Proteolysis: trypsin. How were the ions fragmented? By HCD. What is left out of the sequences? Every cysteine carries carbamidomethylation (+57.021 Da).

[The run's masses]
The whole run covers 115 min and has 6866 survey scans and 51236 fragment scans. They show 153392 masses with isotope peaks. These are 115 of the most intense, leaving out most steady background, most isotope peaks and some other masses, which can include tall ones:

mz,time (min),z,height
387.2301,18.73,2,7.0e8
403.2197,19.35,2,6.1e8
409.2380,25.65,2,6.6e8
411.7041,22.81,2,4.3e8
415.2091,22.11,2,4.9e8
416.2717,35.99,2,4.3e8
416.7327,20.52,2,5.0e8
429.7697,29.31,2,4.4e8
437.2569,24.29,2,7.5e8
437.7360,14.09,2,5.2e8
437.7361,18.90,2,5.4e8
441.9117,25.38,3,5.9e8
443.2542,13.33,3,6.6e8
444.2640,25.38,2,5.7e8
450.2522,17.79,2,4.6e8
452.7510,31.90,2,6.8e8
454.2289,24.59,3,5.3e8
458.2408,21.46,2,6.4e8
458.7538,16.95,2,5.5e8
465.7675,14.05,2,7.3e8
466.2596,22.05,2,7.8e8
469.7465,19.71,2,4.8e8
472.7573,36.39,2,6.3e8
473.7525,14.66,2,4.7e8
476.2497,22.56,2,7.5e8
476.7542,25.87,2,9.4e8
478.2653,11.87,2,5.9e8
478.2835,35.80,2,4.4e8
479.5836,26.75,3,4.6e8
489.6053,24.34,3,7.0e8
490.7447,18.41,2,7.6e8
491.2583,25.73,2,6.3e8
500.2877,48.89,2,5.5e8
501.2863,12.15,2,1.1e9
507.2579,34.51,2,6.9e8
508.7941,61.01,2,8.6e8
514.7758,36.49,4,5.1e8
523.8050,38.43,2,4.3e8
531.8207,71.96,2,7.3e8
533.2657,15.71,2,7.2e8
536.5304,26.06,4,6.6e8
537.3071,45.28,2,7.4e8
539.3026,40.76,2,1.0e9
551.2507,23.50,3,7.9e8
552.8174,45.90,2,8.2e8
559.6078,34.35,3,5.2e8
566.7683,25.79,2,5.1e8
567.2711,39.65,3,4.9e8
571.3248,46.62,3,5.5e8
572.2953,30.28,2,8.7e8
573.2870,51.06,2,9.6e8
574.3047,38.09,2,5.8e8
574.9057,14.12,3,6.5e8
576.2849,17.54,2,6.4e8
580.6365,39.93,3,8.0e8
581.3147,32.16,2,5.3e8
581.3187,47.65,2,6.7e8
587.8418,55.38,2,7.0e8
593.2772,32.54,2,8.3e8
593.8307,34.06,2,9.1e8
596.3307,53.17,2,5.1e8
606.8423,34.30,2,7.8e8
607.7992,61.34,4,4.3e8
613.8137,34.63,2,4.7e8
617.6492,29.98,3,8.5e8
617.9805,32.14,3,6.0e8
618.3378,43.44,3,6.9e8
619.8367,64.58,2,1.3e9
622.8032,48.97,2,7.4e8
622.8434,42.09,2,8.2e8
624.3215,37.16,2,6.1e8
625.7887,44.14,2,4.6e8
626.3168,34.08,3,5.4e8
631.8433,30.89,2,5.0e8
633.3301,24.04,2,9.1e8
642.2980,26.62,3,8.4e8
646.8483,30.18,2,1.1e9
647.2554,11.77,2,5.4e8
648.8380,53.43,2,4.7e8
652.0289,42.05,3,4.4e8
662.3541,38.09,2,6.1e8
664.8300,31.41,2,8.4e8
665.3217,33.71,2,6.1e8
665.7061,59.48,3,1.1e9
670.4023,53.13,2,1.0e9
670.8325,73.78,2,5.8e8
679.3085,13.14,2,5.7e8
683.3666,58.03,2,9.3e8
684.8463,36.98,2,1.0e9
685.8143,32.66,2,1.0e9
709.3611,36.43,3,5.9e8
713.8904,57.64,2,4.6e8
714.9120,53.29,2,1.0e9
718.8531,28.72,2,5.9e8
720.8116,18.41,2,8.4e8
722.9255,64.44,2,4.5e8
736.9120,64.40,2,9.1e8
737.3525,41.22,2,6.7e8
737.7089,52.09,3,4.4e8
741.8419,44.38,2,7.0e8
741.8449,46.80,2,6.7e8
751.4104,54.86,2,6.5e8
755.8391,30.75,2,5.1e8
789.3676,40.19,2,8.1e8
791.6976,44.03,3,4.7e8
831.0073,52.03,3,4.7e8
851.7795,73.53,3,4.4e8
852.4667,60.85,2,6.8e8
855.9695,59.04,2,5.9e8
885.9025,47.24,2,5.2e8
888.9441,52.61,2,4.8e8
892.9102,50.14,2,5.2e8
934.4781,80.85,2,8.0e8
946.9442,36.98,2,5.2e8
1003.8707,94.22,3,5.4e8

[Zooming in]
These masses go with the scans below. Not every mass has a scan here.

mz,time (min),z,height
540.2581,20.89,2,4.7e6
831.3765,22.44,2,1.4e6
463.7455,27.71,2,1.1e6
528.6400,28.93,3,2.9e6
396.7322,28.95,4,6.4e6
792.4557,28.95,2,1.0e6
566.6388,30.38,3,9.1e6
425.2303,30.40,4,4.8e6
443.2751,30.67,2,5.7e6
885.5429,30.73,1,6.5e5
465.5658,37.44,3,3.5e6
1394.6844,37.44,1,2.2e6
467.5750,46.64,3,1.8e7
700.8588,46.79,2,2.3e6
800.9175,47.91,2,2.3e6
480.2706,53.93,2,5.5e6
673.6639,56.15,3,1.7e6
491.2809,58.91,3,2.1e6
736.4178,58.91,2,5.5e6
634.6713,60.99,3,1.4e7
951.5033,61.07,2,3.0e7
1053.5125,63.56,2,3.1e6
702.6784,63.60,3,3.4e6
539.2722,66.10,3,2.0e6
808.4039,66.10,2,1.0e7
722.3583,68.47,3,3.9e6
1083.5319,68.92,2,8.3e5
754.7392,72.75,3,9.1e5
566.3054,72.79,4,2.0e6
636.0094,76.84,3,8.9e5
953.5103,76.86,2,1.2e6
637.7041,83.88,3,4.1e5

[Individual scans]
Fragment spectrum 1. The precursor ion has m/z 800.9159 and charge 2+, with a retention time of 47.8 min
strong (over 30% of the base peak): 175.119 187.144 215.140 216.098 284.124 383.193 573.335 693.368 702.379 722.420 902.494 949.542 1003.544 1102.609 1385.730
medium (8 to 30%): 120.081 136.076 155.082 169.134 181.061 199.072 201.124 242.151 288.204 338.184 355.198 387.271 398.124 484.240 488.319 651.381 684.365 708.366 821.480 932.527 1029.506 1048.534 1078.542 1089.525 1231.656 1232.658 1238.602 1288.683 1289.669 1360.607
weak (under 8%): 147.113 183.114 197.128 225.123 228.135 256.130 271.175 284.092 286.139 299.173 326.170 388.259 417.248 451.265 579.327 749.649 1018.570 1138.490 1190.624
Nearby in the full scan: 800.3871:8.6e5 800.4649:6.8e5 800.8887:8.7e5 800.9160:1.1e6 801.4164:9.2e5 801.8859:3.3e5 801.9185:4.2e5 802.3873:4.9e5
Peptide: SQPGEVTTVEGVLER
Estimated confidence: secure
Other possibilities: -
Peak labels: 175.119 y1, 199.072 b2-NH3, 216.098 b2, 284.124 internal-PGE, 286.139 internal-GEV, 383.193 internal-PGEV, 417.248 y3, 484.240 internal-PGEVT, 573.335 y5, 684.365 y6-H2O, 693.368 y13++, 702.379 y6, 902.494 y8, 1003.544 y9, 1102.609 y10, 1231.656 y11, 1232.658 y11 13C, 1288.683 y12, 1385.730 y13

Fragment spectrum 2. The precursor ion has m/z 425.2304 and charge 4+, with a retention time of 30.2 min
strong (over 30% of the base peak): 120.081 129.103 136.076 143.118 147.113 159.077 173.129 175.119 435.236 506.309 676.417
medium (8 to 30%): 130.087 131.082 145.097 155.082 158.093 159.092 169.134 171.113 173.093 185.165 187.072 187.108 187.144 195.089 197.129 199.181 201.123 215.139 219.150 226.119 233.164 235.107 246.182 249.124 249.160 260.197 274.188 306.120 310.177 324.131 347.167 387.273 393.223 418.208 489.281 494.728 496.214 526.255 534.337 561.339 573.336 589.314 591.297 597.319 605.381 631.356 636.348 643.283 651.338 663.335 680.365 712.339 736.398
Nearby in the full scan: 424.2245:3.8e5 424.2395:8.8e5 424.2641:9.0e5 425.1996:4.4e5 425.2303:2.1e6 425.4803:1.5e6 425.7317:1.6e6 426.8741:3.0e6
Peptide: LEGHVLTIEGHHEVK
Estimated confidence: uncertain
Other possibilities: -
Peak labels: 129.103 y1-H2O, 130.087 y1-NH3, 147.113 y1, 215.139 a2, 246.182 y2, 418.208 y7++, 631.356 y11++

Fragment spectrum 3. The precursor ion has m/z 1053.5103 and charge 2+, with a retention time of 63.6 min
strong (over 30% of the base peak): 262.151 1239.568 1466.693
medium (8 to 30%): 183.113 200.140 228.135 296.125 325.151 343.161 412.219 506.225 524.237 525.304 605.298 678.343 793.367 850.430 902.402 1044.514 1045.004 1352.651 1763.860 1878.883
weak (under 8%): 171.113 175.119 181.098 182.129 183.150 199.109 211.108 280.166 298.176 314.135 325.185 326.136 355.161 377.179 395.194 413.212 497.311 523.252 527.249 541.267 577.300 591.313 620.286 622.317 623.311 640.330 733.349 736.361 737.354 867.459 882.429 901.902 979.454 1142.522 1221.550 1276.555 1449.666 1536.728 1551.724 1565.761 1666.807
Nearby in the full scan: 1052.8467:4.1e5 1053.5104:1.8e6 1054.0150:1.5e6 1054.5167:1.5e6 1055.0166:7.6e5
Peptide: QVDPTVNLPYWDSTLDSR
Estimated confidence: secure
Other possibilities: -
Peak labels: 171.113 internal-PT-CO, 175.119 y1, 181.098 internal-PT-H2O, 199.109 internal-PT, 200.140 a2, 211.108 b2-NH3, 228.135 b2, 262.151 y2, 280.166 internal-PTV-H2O, 296.125 internal-DPT-H2O, 298.176 internal-PTV, 314.135 internal-DPT, 325.151 b3-H2O, 325.185 internal-NLP, 326.136 b3-NH3, 343.161 b3, 377.179 y3, 412.219 internal-PTVN, 523.252 b5-H2O, 524.237 b5-NH3, 525.304 internal-PTVNL, 541.267 b5, 591.313 y5, 620.286 y10++, 622.317 b6-H2O, 623.311 b6-NH3, 640.330 b6, 678.343 y6, 736.361 b7-H2O, 737.354 b7-NH3, 793.367 y7, 850.430 b8-NH3, 867.459 b8, 882.429 y15++, 979.454 y8, 1044.514 prec-H2O++, 1045.004 prec-NH3++, 1142.522 y9, 1221.550 y10-H2O, 1239.568 y10, 1352.651 y11, 1449.666 y12-NH3, 1466.693 y12, 1565.761 y13, 1666.807 y14, 1763.860 y15, 1878.883 y16

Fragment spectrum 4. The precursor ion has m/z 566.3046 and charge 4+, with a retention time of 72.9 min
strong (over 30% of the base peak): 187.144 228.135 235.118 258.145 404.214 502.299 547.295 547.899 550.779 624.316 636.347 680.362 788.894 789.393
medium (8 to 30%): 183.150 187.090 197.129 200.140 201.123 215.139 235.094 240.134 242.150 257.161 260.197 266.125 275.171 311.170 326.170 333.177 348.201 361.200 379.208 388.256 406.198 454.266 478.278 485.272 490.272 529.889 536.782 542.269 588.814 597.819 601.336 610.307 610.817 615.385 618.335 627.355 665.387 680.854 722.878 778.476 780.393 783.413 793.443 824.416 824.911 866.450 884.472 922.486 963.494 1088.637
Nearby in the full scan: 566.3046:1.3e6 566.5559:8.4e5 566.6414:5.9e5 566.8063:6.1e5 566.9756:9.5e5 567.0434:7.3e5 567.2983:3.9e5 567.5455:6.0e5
Peptide: KPIDFSQFHFITDAINLQK
Estimated confidence: secure
Other possibilities: -
Peak labels: 257.161 y2-H2O, 258.145 y2-NH3, 275.171 y2, 326.170 internal-PID, 388.256 y3, 454.266 b4, 485.272 y4-NH3, 502.299 y4, 542.269 b9-NH3++, 550.779 b9++, 601.336 b5, 615.385 y5, 624.316 b10++, 680.854 b11++, 788.894 b13++, 789.393 b13++ 13C, 824.416 b14++, 824.911 b14++ 13C, 963.494 b8

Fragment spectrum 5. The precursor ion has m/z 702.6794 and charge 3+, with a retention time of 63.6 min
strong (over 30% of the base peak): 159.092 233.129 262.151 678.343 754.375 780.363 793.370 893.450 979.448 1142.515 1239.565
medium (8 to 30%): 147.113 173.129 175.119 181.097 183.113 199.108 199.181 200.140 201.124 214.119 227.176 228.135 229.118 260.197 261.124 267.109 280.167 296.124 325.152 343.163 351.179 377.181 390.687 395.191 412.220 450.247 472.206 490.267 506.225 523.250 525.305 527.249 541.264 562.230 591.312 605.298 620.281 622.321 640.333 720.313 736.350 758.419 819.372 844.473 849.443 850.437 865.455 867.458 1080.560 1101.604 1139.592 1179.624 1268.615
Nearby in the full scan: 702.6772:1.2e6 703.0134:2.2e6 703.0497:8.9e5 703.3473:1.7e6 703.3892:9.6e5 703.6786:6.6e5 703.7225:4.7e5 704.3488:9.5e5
The same neutral mass as scan 3, in a different charge state and at about the same time. Shared peaks include that scan's y3, y5, y6, y7, y8, y9, y10 and y10++.
Peptide: QVDPTVNLPYWDSTLDSR
Estimated confidence: secure
Other possibilities: -
Peak labels: 159.092 imm W, 173.129 internal-TV-CO, 175.119 y1, 181.097 internal-PT-H2O, 183.113 internal-TV-H2O, 199.108 internal-PT, 200.140 a2, 201.124 internal-TV, 214.119 internal-VN, 228.135 b2, 229.118 internal-LD, 233.129 internal-PY-CO, 261.124 internal-PY, 262.151 y2, 325.152 b3-H2O, 343.163 b3, 377.181 y3, 412.220 internal-PTVN, 490.267 y4, 523.250 b5-H2O, 525.305 internal-PTVNL, 541.264 b5, 562.230 internal-PYWD, 591.312 y5, 620.281 y10++, 622.321 b6-H2O, 640.333 b6, 678.343 y6, 754.375 b7, 793.370 y7, 849.443 b8-H2O, 850.437 b8-NH3, 867.458 b8, 979.448 y8, 1142.515 y9, 1239.565 y10

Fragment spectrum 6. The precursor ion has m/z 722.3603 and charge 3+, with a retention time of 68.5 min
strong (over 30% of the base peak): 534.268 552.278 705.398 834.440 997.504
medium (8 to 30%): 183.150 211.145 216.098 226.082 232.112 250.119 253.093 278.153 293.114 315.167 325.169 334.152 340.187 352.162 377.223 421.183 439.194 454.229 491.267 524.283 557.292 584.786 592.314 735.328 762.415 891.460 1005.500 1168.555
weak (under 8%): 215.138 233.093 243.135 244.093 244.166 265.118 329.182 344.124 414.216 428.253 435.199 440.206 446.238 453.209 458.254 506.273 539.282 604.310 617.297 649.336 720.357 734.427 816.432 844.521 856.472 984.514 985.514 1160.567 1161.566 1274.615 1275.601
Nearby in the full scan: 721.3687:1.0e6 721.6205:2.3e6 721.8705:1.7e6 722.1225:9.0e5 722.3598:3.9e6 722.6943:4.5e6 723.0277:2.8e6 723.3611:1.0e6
Peptide: HDVSLPLENYYELTNVMK
Estimated confidence: secure
Other possibilities: -
Peak labels: 183.150 internal-LP-CO, 211.145 internal-LP, 215.138 internal-LT, 216.098 internal-TN, 226.082 internal-EN-H2O, 243.135 internal-LE, 244.093 internal-EN, 253.093 b2, 265.118 internal-YE-CO, 278.153 y2, 293.114 internal-YE, 315.167 internal-TNV, 325.169 b6++, 329.182 internal-LTN, 334.152 b3-H2O, 340.187 internal-PLE, 352.162 b3, 377.223 y3, 421.183 b4-H2O, 428.253 internal-LTNV, 439.194 b4, 446.238 b8++, 454.229 internal-PLEN, 491.267 y4, 524.283 a5, 534.268 b5-H2O, 552.278 b5, 584.786 b10++, 592.314 y5, 617.297 internal-PLENY, 649.336 b6, 705.398 y6, 762.415 b7, 816.432 y7-H2O, 834.440 y7, 891.460 b8, 997.504 y8, 1005.500 b9, 1160.567 y9, 1161.566 y9 13C, 1168.555 b10, 1274.615 y10

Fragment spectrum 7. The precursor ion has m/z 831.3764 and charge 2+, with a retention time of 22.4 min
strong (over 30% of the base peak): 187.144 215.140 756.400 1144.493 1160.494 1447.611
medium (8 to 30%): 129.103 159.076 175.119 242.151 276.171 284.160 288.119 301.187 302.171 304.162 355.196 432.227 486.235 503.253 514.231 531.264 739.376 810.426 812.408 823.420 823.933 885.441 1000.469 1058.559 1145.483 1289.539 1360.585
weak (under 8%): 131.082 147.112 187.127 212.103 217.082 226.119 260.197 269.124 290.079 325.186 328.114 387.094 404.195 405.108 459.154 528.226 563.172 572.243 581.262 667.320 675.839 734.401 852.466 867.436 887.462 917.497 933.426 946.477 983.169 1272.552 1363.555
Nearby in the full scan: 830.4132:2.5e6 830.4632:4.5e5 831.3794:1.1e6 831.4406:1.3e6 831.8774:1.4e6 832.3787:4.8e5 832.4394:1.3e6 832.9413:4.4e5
Peptide: TISAECDEPQVQER
Estimated confidence: secure
Other possibilities: -
Peak labels: 131.082 internal-SA-CO, 159.076 internal-SA, 175.119 y1, 187.144 a2, 215.140 b2, 226.119 internal-PQ, 284.160 b3-H2O, 288.119 internal-SAE, 290.079 internal-EC, 302.171 b3, 304.162 y2, 325.186 internal-PQV, 355.196 b4-H2O, 387.094 internal-ECD-H2O, 405.108 internal-ECD, 432.227 y3, 572.243 y9-NH3++, 739.376 y6-NH3, 756.400 y6, 867.436 y7-H2O, 885.441 y7, 1000.469 y8, 1160.494 y9, 1289.539 y10, 1360.585 y11, 1447.611 y12

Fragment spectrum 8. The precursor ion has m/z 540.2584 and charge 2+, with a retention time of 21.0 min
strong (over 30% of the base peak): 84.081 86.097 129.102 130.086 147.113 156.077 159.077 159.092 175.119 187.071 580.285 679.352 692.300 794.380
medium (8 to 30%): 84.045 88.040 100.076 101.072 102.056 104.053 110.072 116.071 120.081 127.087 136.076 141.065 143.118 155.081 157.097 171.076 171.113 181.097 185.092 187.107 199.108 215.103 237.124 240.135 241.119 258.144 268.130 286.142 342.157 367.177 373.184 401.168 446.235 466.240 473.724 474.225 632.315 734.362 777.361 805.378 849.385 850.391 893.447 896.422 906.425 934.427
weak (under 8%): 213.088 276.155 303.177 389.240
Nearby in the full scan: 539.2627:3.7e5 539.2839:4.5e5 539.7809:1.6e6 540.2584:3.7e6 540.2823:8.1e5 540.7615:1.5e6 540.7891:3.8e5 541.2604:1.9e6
Peptide: DAVDVNYQR
Estimated confidence: secure
Other possibilities: -
Peak labels: 84.045 imm Q-NH3, 88.040 a1, 101.072 imm Q, 136.076 imm Y, 159.077 a2, 175.119 y1, 187.071 b2, 258.144 a3, 268.130 b3-H2O, 286.142 b3, 303.177 y2, 401.168 b4, 466.240 y3, 580.285 y4, 679.352 y5, 794.380 y6, 893.447 y7

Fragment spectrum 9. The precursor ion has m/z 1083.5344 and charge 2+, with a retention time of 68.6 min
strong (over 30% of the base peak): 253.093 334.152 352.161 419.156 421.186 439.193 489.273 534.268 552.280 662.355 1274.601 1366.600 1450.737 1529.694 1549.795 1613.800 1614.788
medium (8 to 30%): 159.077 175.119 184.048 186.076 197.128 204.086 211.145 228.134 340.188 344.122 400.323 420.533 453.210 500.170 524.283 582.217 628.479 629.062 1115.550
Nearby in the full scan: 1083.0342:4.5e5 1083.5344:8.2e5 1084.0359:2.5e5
Peptide: HDVSLPLENYYELTNVMK picked at isotope +1
Estimated confidence: probable
Other possibilities: -
Peak labels: 253.093 b2, 334.152 b3-H2O, 340.188 internal-PLE, 352.161 b3, 421.186 b4-H2O, 439.193 b4, 524.283 a5, 534.268 b5-H2O, 552.280 b5, 1274.601 y10, 1613.800 y13

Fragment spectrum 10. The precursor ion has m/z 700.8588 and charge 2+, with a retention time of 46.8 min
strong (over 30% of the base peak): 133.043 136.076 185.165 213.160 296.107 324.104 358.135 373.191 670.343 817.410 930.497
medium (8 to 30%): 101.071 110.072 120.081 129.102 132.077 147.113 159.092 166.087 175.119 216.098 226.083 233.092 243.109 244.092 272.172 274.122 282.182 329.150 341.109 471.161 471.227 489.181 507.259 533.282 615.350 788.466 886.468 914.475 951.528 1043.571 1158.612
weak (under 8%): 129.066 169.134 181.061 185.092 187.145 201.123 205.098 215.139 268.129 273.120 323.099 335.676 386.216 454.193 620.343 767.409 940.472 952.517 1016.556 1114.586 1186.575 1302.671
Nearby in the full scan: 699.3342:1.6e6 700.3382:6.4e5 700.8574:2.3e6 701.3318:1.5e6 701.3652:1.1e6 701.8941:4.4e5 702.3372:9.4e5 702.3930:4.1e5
Peptide: NQDILFHFNPR
Estimated confidence: secure
Other possibilities: -
Peak labels: 101.071 imm Q, 110.072 imm H, 120.081 imm F, 175.119 y1, 226.083 b2-NH3, 243.109 b2, 272.172 y2, 335.676 y5++, 341.109 b3-NH3, 358.135 b3, 386.216 y3, 454.193 b4-NH3, 471.227 b4, 533.282 y4, 670.343 y5, 817.410 y6, 930.497 y7, 1043.571 y8, 1158.612 y9

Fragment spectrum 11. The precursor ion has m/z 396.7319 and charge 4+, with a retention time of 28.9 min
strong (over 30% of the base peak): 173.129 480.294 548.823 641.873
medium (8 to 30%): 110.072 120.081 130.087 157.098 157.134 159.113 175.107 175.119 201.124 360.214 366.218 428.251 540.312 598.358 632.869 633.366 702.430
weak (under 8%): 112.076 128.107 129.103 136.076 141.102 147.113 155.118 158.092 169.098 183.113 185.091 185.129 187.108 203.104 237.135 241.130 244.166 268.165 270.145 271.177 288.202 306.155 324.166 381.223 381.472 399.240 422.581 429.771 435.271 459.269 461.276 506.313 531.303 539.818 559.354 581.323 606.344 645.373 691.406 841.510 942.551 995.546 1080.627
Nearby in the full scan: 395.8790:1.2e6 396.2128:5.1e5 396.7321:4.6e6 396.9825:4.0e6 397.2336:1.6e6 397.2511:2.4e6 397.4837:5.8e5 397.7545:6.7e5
Peptide: TTVSVHTRPVAFIR
Estimated confidence: secure
Other possibilities: -
Peak labels: 110.072 imm H, 120.081 imm F, 158.092 y1-NH3, 159.113 internal-VS-CO, 169.098 internal-VS-H2O, 173.129 internal-TV-CO, 175.107 a2, 175.119 y1, 183.113 internal-TV-H2O, 185.091 b2-H2O, 187.108 internal-VS, 201.124 internal-TV, 203.104 b2, 237.135 internal-VH, 268.165 internal-PVA, 271.177 y2-NH3, 288.202 y2, 306.155 internal-SVH-H2O, 324.166 internal-SVH, 366.218 y9+++, 399.240 y10+++, 428.251 y11+++, 429.771 y7++, 435.271 y3, 461.276 y12+++, 480.294 y8++, 506.313 y4, 539.818 y9-H2O++, 540.312 y9-NH3++, 548.823 y9++, 598.358 y10++, 632.869 y11-H2O++, 633.366 y11-NH3++, 641.873 y11++, 691.406 y12++, 702.430 y6, 841.510 y7-NH3, 942.551 y8-NH3

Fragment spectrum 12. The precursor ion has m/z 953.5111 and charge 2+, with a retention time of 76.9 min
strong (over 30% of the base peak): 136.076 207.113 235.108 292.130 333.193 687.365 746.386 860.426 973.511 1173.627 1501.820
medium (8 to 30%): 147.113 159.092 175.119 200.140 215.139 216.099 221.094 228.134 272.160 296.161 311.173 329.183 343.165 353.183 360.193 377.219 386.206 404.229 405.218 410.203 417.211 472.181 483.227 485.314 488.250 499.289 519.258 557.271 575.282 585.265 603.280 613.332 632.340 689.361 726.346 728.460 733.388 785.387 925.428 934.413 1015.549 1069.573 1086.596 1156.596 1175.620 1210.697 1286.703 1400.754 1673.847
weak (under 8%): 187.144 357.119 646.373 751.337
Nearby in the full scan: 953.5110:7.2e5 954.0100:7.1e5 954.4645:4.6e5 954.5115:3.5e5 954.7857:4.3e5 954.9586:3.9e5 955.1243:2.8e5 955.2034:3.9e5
Peptide: AYGLTNLSLLNGGLDAWK
Estimated confidence: secure
Other possibilities: -
Peak labels: 136.076 imm Y, 147.113 y1, 159.092 imm W, 187.144 internal-LT-CO, 200.140 internal-NL-CO, 207.113 a2, 215.139 internal-LT, 216.099 internal-TN, 221.094 internal-YG, 228.134 internal-NL, 235.108 b2, 272.160 internal-GLT, 292.130 b3, 311.173 internal-LTN-H2O, 329.183 internal-LTN, 333.193 y2, 377.219 a4, 386.206 internal-GLTN, 404.229 y3, 405.218 b4, 488.250 b5-H2O, 519.258 y4, 603.280 b6-NH3, 632.340 y5, 689.361 y6, 733.388 b7, 746.386 y7, 860.426 y8, 973.511 y9, 1069.573 y10-NH3, 1086.596 y10, 1156.596 y11-NH3, 1173.627 y11, 1286.703 y12, 1400.754 y13

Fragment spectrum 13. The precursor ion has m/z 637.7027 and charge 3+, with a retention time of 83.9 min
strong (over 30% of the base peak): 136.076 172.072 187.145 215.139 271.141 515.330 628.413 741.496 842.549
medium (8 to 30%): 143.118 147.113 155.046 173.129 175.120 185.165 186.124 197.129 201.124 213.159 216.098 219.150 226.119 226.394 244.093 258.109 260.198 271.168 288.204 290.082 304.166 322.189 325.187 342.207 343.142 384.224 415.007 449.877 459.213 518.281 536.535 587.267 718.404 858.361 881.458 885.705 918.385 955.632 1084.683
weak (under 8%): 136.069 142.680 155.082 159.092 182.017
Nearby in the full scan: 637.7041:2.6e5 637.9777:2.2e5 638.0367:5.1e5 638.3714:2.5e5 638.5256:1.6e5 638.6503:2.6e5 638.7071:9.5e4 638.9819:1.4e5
Peptide: GNVVLTDQELTILNILR
Estimated confidence: secure
Other possibilities: -
Peak labels: 155.046 b2-NH3, 172.072 b2, 175.120 y1, 185.165 internal-VL-CO, 187.145 internal-LT-CO, 197.129 internal-LT-H2O, 213.159 internal-VL, 215.139 internal-LT, 216.098 internal-DQ-CO, 244.093 internal-DQ, 258.109 internal-QE, 271.141 b3, 288.204 y2, 515.330 y4, 628.413 y5, 741.496 y6, 842.549 y7, 955.632 y8, 1084.683 y9

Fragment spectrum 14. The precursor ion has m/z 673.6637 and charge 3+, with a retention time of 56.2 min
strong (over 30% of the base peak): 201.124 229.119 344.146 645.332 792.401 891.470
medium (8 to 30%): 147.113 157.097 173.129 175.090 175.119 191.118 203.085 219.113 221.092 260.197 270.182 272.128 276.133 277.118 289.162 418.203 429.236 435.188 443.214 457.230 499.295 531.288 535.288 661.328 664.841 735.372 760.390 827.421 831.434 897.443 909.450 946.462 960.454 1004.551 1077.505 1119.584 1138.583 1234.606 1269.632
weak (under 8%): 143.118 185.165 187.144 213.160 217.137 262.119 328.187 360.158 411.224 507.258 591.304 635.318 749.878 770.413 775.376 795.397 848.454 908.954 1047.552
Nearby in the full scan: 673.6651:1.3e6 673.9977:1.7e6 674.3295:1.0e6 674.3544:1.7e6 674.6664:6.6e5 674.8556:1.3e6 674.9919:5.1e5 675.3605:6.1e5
Peptide: AMYGVDIMLQHGDNDVIK
Estimated confidence: probable
Other possibilities: -
Peak labels: 147.113 y1, 175.090 a2, 203.085 b2, 260.197 y2, 635.318 y11++, 760.390 y7, 827.421 y15++, 897.443 y8, 908.954 y16++, 909.450 y16++ 13C, 1138.583 y10, 1269.632 y11

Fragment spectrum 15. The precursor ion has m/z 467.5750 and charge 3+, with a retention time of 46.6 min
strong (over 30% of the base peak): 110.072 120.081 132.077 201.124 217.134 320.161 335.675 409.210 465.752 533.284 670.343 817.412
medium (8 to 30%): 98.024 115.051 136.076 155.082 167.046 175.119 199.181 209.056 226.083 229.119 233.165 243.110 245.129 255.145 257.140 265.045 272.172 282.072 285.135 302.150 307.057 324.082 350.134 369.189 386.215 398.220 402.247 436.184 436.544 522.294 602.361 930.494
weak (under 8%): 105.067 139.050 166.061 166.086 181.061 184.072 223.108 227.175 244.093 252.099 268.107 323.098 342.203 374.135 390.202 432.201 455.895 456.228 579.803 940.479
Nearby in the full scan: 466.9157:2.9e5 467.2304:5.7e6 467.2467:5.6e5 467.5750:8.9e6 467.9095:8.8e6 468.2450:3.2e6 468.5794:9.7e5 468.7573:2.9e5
The same neutral mass as scan 10, at another charge and at about the same time. The peaks in common include scan 10's y1, y2, y3, y4, y5, y5++, y6 and y7.
Peptide: NQDILFHFNPR
Estimated confidence: secure
Other possibilities: -
Peak labels: 110.072 imm H, 120.081 imm F, 175.119 y1, 199.181 internal-IL-CO, 201.124 internal-DI-CO, 226.083 b2-NH3, 227.175 internal-IL, 229.119 internal-DI, 243.110 b2, 244.093 internal-QD, 255.145 y2-NH3, 257.140 internal-FH-CO, 272.172 y2, 285.135 internal-FH, 335.675 y5++, 342.203 internal-DIL, 369.189 y3-NH3, 386.215 y3, 398.220 internal-LFH, 409.210 y6++, 432.201 internal-FHF, 465.752 y7++, 522.294 y8++, 533.284 y4, 579.803 y9++, 670.343 y5, 817.412 y6, 930.494 y7

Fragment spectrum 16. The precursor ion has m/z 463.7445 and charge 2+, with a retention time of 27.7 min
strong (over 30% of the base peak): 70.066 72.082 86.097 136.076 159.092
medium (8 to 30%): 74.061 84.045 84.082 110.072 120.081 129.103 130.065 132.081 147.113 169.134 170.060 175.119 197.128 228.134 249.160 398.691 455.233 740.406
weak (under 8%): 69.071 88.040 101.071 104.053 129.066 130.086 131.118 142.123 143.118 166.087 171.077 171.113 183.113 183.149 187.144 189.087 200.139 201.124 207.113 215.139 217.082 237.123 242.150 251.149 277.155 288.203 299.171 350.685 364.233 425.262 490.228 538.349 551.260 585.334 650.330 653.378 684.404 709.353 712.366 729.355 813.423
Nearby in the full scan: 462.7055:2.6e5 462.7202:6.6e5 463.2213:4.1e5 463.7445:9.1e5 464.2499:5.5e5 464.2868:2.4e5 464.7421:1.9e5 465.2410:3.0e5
Peptide: WSDLHLR
Estimated confidence: probable
Other possibilities: -
Peak labels: 86.097 imm L/I, 88.040 imm D, 110.072 imm H, 159.092 imm W, 175.119 y1, 288.203 y2, 364.233 internal-LHL, 425.262 y3, 455.233 prec-NH3++, 538.349 y4, 653.378 y5, 740.406 y6

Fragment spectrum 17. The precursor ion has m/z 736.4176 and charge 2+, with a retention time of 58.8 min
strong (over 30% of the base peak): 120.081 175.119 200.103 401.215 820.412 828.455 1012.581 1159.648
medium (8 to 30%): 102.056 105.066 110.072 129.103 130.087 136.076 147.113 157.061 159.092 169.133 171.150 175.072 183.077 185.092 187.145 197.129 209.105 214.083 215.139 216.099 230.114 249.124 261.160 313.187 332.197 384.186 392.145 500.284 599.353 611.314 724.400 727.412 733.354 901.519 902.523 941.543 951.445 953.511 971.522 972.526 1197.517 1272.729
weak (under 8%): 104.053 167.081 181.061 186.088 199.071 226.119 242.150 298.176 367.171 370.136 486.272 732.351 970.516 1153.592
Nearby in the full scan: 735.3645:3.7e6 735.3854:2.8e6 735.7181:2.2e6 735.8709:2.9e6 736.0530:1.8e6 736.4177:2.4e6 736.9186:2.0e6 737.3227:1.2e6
Peptide: AQLFALTQVVPER
Estimated confidence: secure
Other possibilities: -
Peak labels: 102.056 imm E, 120.081 imm F, 169.133 internal-VP-CO, 175.119 y1, 183.077 b2-NH3, 187.145 internal-LT-CO, 197.129 internal-VP, 200.103 b2, 215.139 internal-LT, 230.114 internal-TQ, 242.150 internal-QL, 261.160 internal-LF, 313.187 b3, 332.197 internal-LFA, 384.186 y3-NH3, 401.215 y3, 500.284 y4, 599.353 y5, 727.412 y6, 828.455 y7, 941.543 y8, 1012.581 y9, 1159.648 y10, 1272.729 y11

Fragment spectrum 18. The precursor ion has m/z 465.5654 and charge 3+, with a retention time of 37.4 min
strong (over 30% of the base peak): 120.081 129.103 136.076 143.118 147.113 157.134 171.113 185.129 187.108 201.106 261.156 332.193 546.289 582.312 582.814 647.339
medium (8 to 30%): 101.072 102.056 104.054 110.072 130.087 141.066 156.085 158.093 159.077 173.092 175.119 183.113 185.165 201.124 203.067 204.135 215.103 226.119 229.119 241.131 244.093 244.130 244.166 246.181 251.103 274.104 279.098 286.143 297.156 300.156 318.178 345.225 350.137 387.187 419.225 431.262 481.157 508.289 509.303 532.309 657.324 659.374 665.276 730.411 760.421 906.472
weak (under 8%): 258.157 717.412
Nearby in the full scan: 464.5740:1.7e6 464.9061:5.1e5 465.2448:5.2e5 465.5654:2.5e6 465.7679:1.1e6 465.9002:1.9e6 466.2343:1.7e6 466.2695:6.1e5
Peptide: LASDYDALDVANK
Estimated confidence: secure
Other possibilities: -
Peak labels: 129.103 y1-H2O, 130.087 y1-NH3, 136.076 imm Y, 147.113 y1, 157.134 a2, 185.129 b2, 244.130 y2-NH3, 244.166 a3, 261.156 y2, 274.104 internal-ASD, 300.156 internal-DAL, 332.193 y3, 350.137 internal-YDA, 387.187 b4, 431.262 y4, 481.157 internal-SDYD, 546.289 y5, 659.374 y6, 665.276 b6, 730.411 y7

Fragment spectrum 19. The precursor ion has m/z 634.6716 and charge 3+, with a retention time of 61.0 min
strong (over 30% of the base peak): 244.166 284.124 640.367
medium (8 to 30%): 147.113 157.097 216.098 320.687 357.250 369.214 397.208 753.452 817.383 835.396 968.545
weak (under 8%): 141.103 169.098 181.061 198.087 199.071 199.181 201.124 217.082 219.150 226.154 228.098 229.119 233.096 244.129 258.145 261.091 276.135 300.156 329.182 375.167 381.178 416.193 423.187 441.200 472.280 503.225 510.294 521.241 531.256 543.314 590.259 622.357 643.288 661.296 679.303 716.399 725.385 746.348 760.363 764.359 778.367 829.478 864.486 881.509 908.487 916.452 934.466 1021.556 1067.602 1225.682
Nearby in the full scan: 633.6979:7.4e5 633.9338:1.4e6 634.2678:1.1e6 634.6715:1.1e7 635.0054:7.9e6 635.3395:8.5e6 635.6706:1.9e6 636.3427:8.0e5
Peptide: GVSGTFQSAVSQLPADLPK
Estimated confidence: secure
Other possibilities: -
Peak labels: 141.103 internal-PA-CO, 147.113 y1, 157.097 b2, 169.098 internal-PA, 198.087 internal-QS-H2O, 201.124 internal-DL-CO, 216.098 internal-QS, 226.154 y2-H2O, 229.119 internal-DL, 244.129 b3, 244.166 y2, 258.145 internal-SAV, 276.135 internal-FQ, 284.124 internal-PAD, 300.156 internal-ADL, 320.687 y6++, 329.182 internal-SQL, 357.250 y3, 397.208 internal-LPAD, 472.280 y4, 531.256 b6-H2O, 543.314 y5, 622.357 y6-H2O, 640.367 y6, 746.348 b8-H2O, 753.452 y7, 764.359 b8, 817.383 b9-H2O, 835.396 b9, 864.486 y8-NH3, 881.509 y8, 916.452 b10-H2O, 934.466 b10, 968.545 y9, 1067.602 y10, 1225.682 y12

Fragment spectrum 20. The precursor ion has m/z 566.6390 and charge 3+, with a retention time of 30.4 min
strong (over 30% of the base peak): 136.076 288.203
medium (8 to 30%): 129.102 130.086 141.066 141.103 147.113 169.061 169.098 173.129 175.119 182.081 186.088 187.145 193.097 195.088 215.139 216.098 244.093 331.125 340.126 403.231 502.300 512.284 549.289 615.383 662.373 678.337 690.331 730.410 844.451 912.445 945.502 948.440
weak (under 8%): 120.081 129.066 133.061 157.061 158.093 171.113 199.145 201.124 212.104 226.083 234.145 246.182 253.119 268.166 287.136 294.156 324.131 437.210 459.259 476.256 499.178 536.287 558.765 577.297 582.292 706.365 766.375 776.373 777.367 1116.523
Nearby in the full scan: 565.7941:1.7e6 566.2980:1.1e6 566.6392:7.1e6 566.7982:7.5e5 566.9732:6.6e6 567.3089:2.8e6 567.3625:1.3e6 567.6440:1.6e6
Peptide: LEGHVLTIEGHHEVK
Estimated confidence: probable
Other possibilities: -
Peak labels: 129.102 y1-H2O, 130.086 y1-NH3, 147.113 y1, 215.139 a2, 246.182 y2, 512.284 y4, 536.287 b5, 706.365 y6

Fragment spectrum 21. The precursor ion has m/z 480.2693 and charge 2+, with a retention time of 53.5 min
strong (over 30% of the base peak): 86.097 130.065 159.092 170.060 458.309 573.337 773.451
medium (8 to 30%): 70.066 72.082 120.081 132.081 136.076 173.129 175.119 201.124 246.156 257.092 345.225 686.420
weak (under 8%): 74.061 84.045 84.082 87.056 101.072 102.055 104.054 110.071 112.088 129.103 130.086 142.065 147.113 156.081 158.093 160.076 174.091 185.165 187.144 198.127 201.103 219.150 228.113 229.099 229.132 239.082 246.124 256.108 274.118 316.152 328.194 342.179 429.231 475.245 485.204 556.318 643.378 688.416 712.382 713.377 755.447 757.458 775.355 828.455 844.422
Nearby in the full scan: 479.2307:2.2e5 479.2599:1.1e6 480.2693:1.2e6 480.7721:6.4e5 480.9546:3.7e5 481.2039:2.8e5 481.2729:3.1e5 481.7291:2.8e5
Peptide: WSLDLVAR
Estimated confidence: secure
Other possibilities: -
Peak labels: 72.082 imm V, 86.097 imm L/I, 112.088 imm R-NH3, 158.093 y1-NH3, 159.092 imm W, 173.129 internal-SL-CO, 175.119 y1, 201.124 internal-SL, 229.132 y2-NH3, 246.124 a2, 246.156 y2, 256.108 b2-H2O, 274.118 b2, 316.152 internal-SLD, 328.194 y3-NH3, 345.225 y3, 458.309 y4, 573.337 y5, 686.420 y6, 755.447 y7-H2O, 773.451 y7

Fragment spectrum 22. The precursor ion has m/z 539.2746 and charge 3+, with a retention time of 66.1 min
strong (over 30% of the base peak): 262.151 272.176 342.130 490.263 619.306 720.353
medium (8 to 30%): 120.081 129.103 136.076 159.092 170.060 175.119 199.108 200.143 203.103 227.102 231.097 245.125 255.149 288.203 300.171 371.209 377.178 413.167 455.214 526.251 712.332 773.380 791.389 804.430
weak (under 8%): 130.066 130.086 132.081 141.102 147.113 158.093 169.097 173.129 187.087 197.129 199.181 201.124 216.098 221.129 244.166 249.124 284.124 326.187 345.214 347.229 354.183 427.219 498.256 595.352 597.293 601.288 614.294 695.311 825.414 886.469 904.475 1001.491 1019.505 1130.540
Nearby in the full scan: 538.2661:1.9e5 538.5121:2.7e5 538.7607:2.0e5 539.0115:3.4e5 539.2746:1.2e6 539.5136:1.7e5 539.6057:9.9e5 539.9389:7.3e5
Peptide: WLAPEDLATELDSR
Estimated confidence: secure
Other possibilities: -
Peak labels: 141.102 internal-AP-CO, 158.093 y1-NH3, 159.092 imm W, 169.097 internal-AP, 175.119 y1, 199.108 internal-PE-CO, 203.103 internal-TE-CO, 227.102 internal-PE, 231.097 internal-TE, 245.125 y2-NH3, 262.151 y2, 272.176 a2, 300.171 b2, 342.130 internal-PED, 371.209 b3, 377.178 y3, 413.167 internal-APED, 455.214 internal-PEDL, 490.263 y4, 526.251 internal-PEDLA, 614.294 y11-H2O++, 619.306 y5, 712.332 b6, 720.353 y6, 773.380 y7-H2O, 791.389 y7, 825.414 b7, 886.469 y8-H2O, 904.475 y8, 1001.491 y9-H2O, 1019.505 y9, 1130.540 y10-H2O

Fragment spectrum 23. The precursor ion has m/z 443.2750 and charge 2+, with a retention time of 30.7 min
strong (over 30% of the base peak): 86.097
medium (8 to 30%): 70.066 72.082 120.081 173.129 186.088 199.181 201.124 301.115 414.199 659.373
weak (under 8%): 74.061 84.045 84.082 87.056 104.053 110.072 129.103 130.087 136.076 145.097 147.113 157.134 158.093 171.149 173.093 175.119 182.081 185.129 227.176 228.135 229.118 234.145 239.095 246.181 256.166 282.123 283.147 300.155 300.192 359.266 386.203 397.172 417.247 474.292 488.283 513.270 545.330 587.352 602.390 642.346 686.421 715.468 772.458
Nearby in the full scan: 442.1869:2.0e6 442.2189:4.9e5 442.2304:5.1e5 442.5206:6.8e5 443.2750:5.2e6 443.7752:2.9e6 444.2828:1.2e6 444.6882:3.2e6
Peptide: LLNADIVK
Estimated confidence: secure
Other possibilities: -
Peak labels: 72.082 imm V, 84.082 imm K-NH3, 86.097 imm L/I, 87.056 imm N, 129.103 y1-H2O, 130.087 y1-NH3, 147.113 y1, 158.093 internal-NA-CO, 186.088 internal-NA, 199.181 a2, 201.124 internal-DI-CO, 227.176 b2, 228.135 internal-LN, 229.118 internal-DI, 246.181 y2, 300.155 internal-ADI, 301.115 internal-NAD, 359.266 y3, 414.199 internal-LNAD, 474.292 y4, 545.330 y5, 642.346 y6-NH3, 659.373 y6, 772.458 y7

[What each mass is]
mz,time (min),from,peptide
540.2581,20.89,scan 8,DAVDVNYQR
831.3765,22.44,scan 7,TISAECDEPQVQER
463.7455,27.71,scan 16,WSDLHLR
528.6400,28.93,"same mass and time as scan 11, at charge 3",TTVSVHTRPVAFIR
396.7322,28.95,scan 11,TTVSVHTRPVAFIR
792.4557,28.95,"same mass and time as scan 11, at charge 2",TTVSVHTRPVAFIR
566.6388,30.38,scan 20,LEGHVLTIEGHHEVK
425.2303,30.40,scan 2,LEGHVLTIEGHHEVK (only a guess)
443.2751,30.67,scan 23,LLNADIVK
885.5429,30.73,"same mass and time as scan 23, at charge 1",LLNADIVK
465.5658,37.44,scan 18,LASDYDALDVANK
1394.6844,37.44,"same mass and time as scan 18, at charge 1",LASDYDALDVANK
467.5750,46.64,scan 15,NQDILFHFNPR
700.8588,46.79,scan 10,NQDILFHFNPR
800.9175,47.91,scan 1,SQPGEVTTVEGVLER
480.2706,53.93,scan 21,WSLDLVAR
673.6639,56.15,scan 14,AMYGVDIMLQHGDNDVIK
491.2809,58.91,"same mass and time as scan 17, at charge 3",AQLFALTQVVPER
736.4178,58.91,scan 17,AQLFALTQVVPER
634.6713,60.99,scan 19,GVSGTFQSAVSQLPADLPK
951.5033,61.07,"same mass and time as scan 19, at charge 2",GVSGTFQSAVSQLPADLPK
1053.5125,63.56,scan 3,QVDPTVNLPYWDSTLDSR
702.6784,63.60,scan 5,QVDPTVNLPYWDSTLDSR
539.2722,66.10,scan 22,WLAPEDLATELDSR
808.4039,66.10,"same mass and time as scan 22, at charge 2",WLAPEDLATELDSR
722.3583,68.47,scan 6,HDVSLPLENYYELTNVMK
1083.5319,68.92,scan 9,HDVSLPLENYYELTNVMK picked at isotope +1
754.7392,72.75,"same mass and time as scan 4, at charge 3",KPIDFSQFHFITDAINLQK
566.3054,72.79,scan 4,KPIDFSQFHFITDAINLQK
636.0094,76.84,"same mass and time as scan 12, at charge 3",AYGLTNLSLLNGGLDAWK
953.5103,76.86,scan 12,AYGLTNLSLLNGGLDAWK
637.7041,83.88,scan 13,GNVVLTDQELTILNILR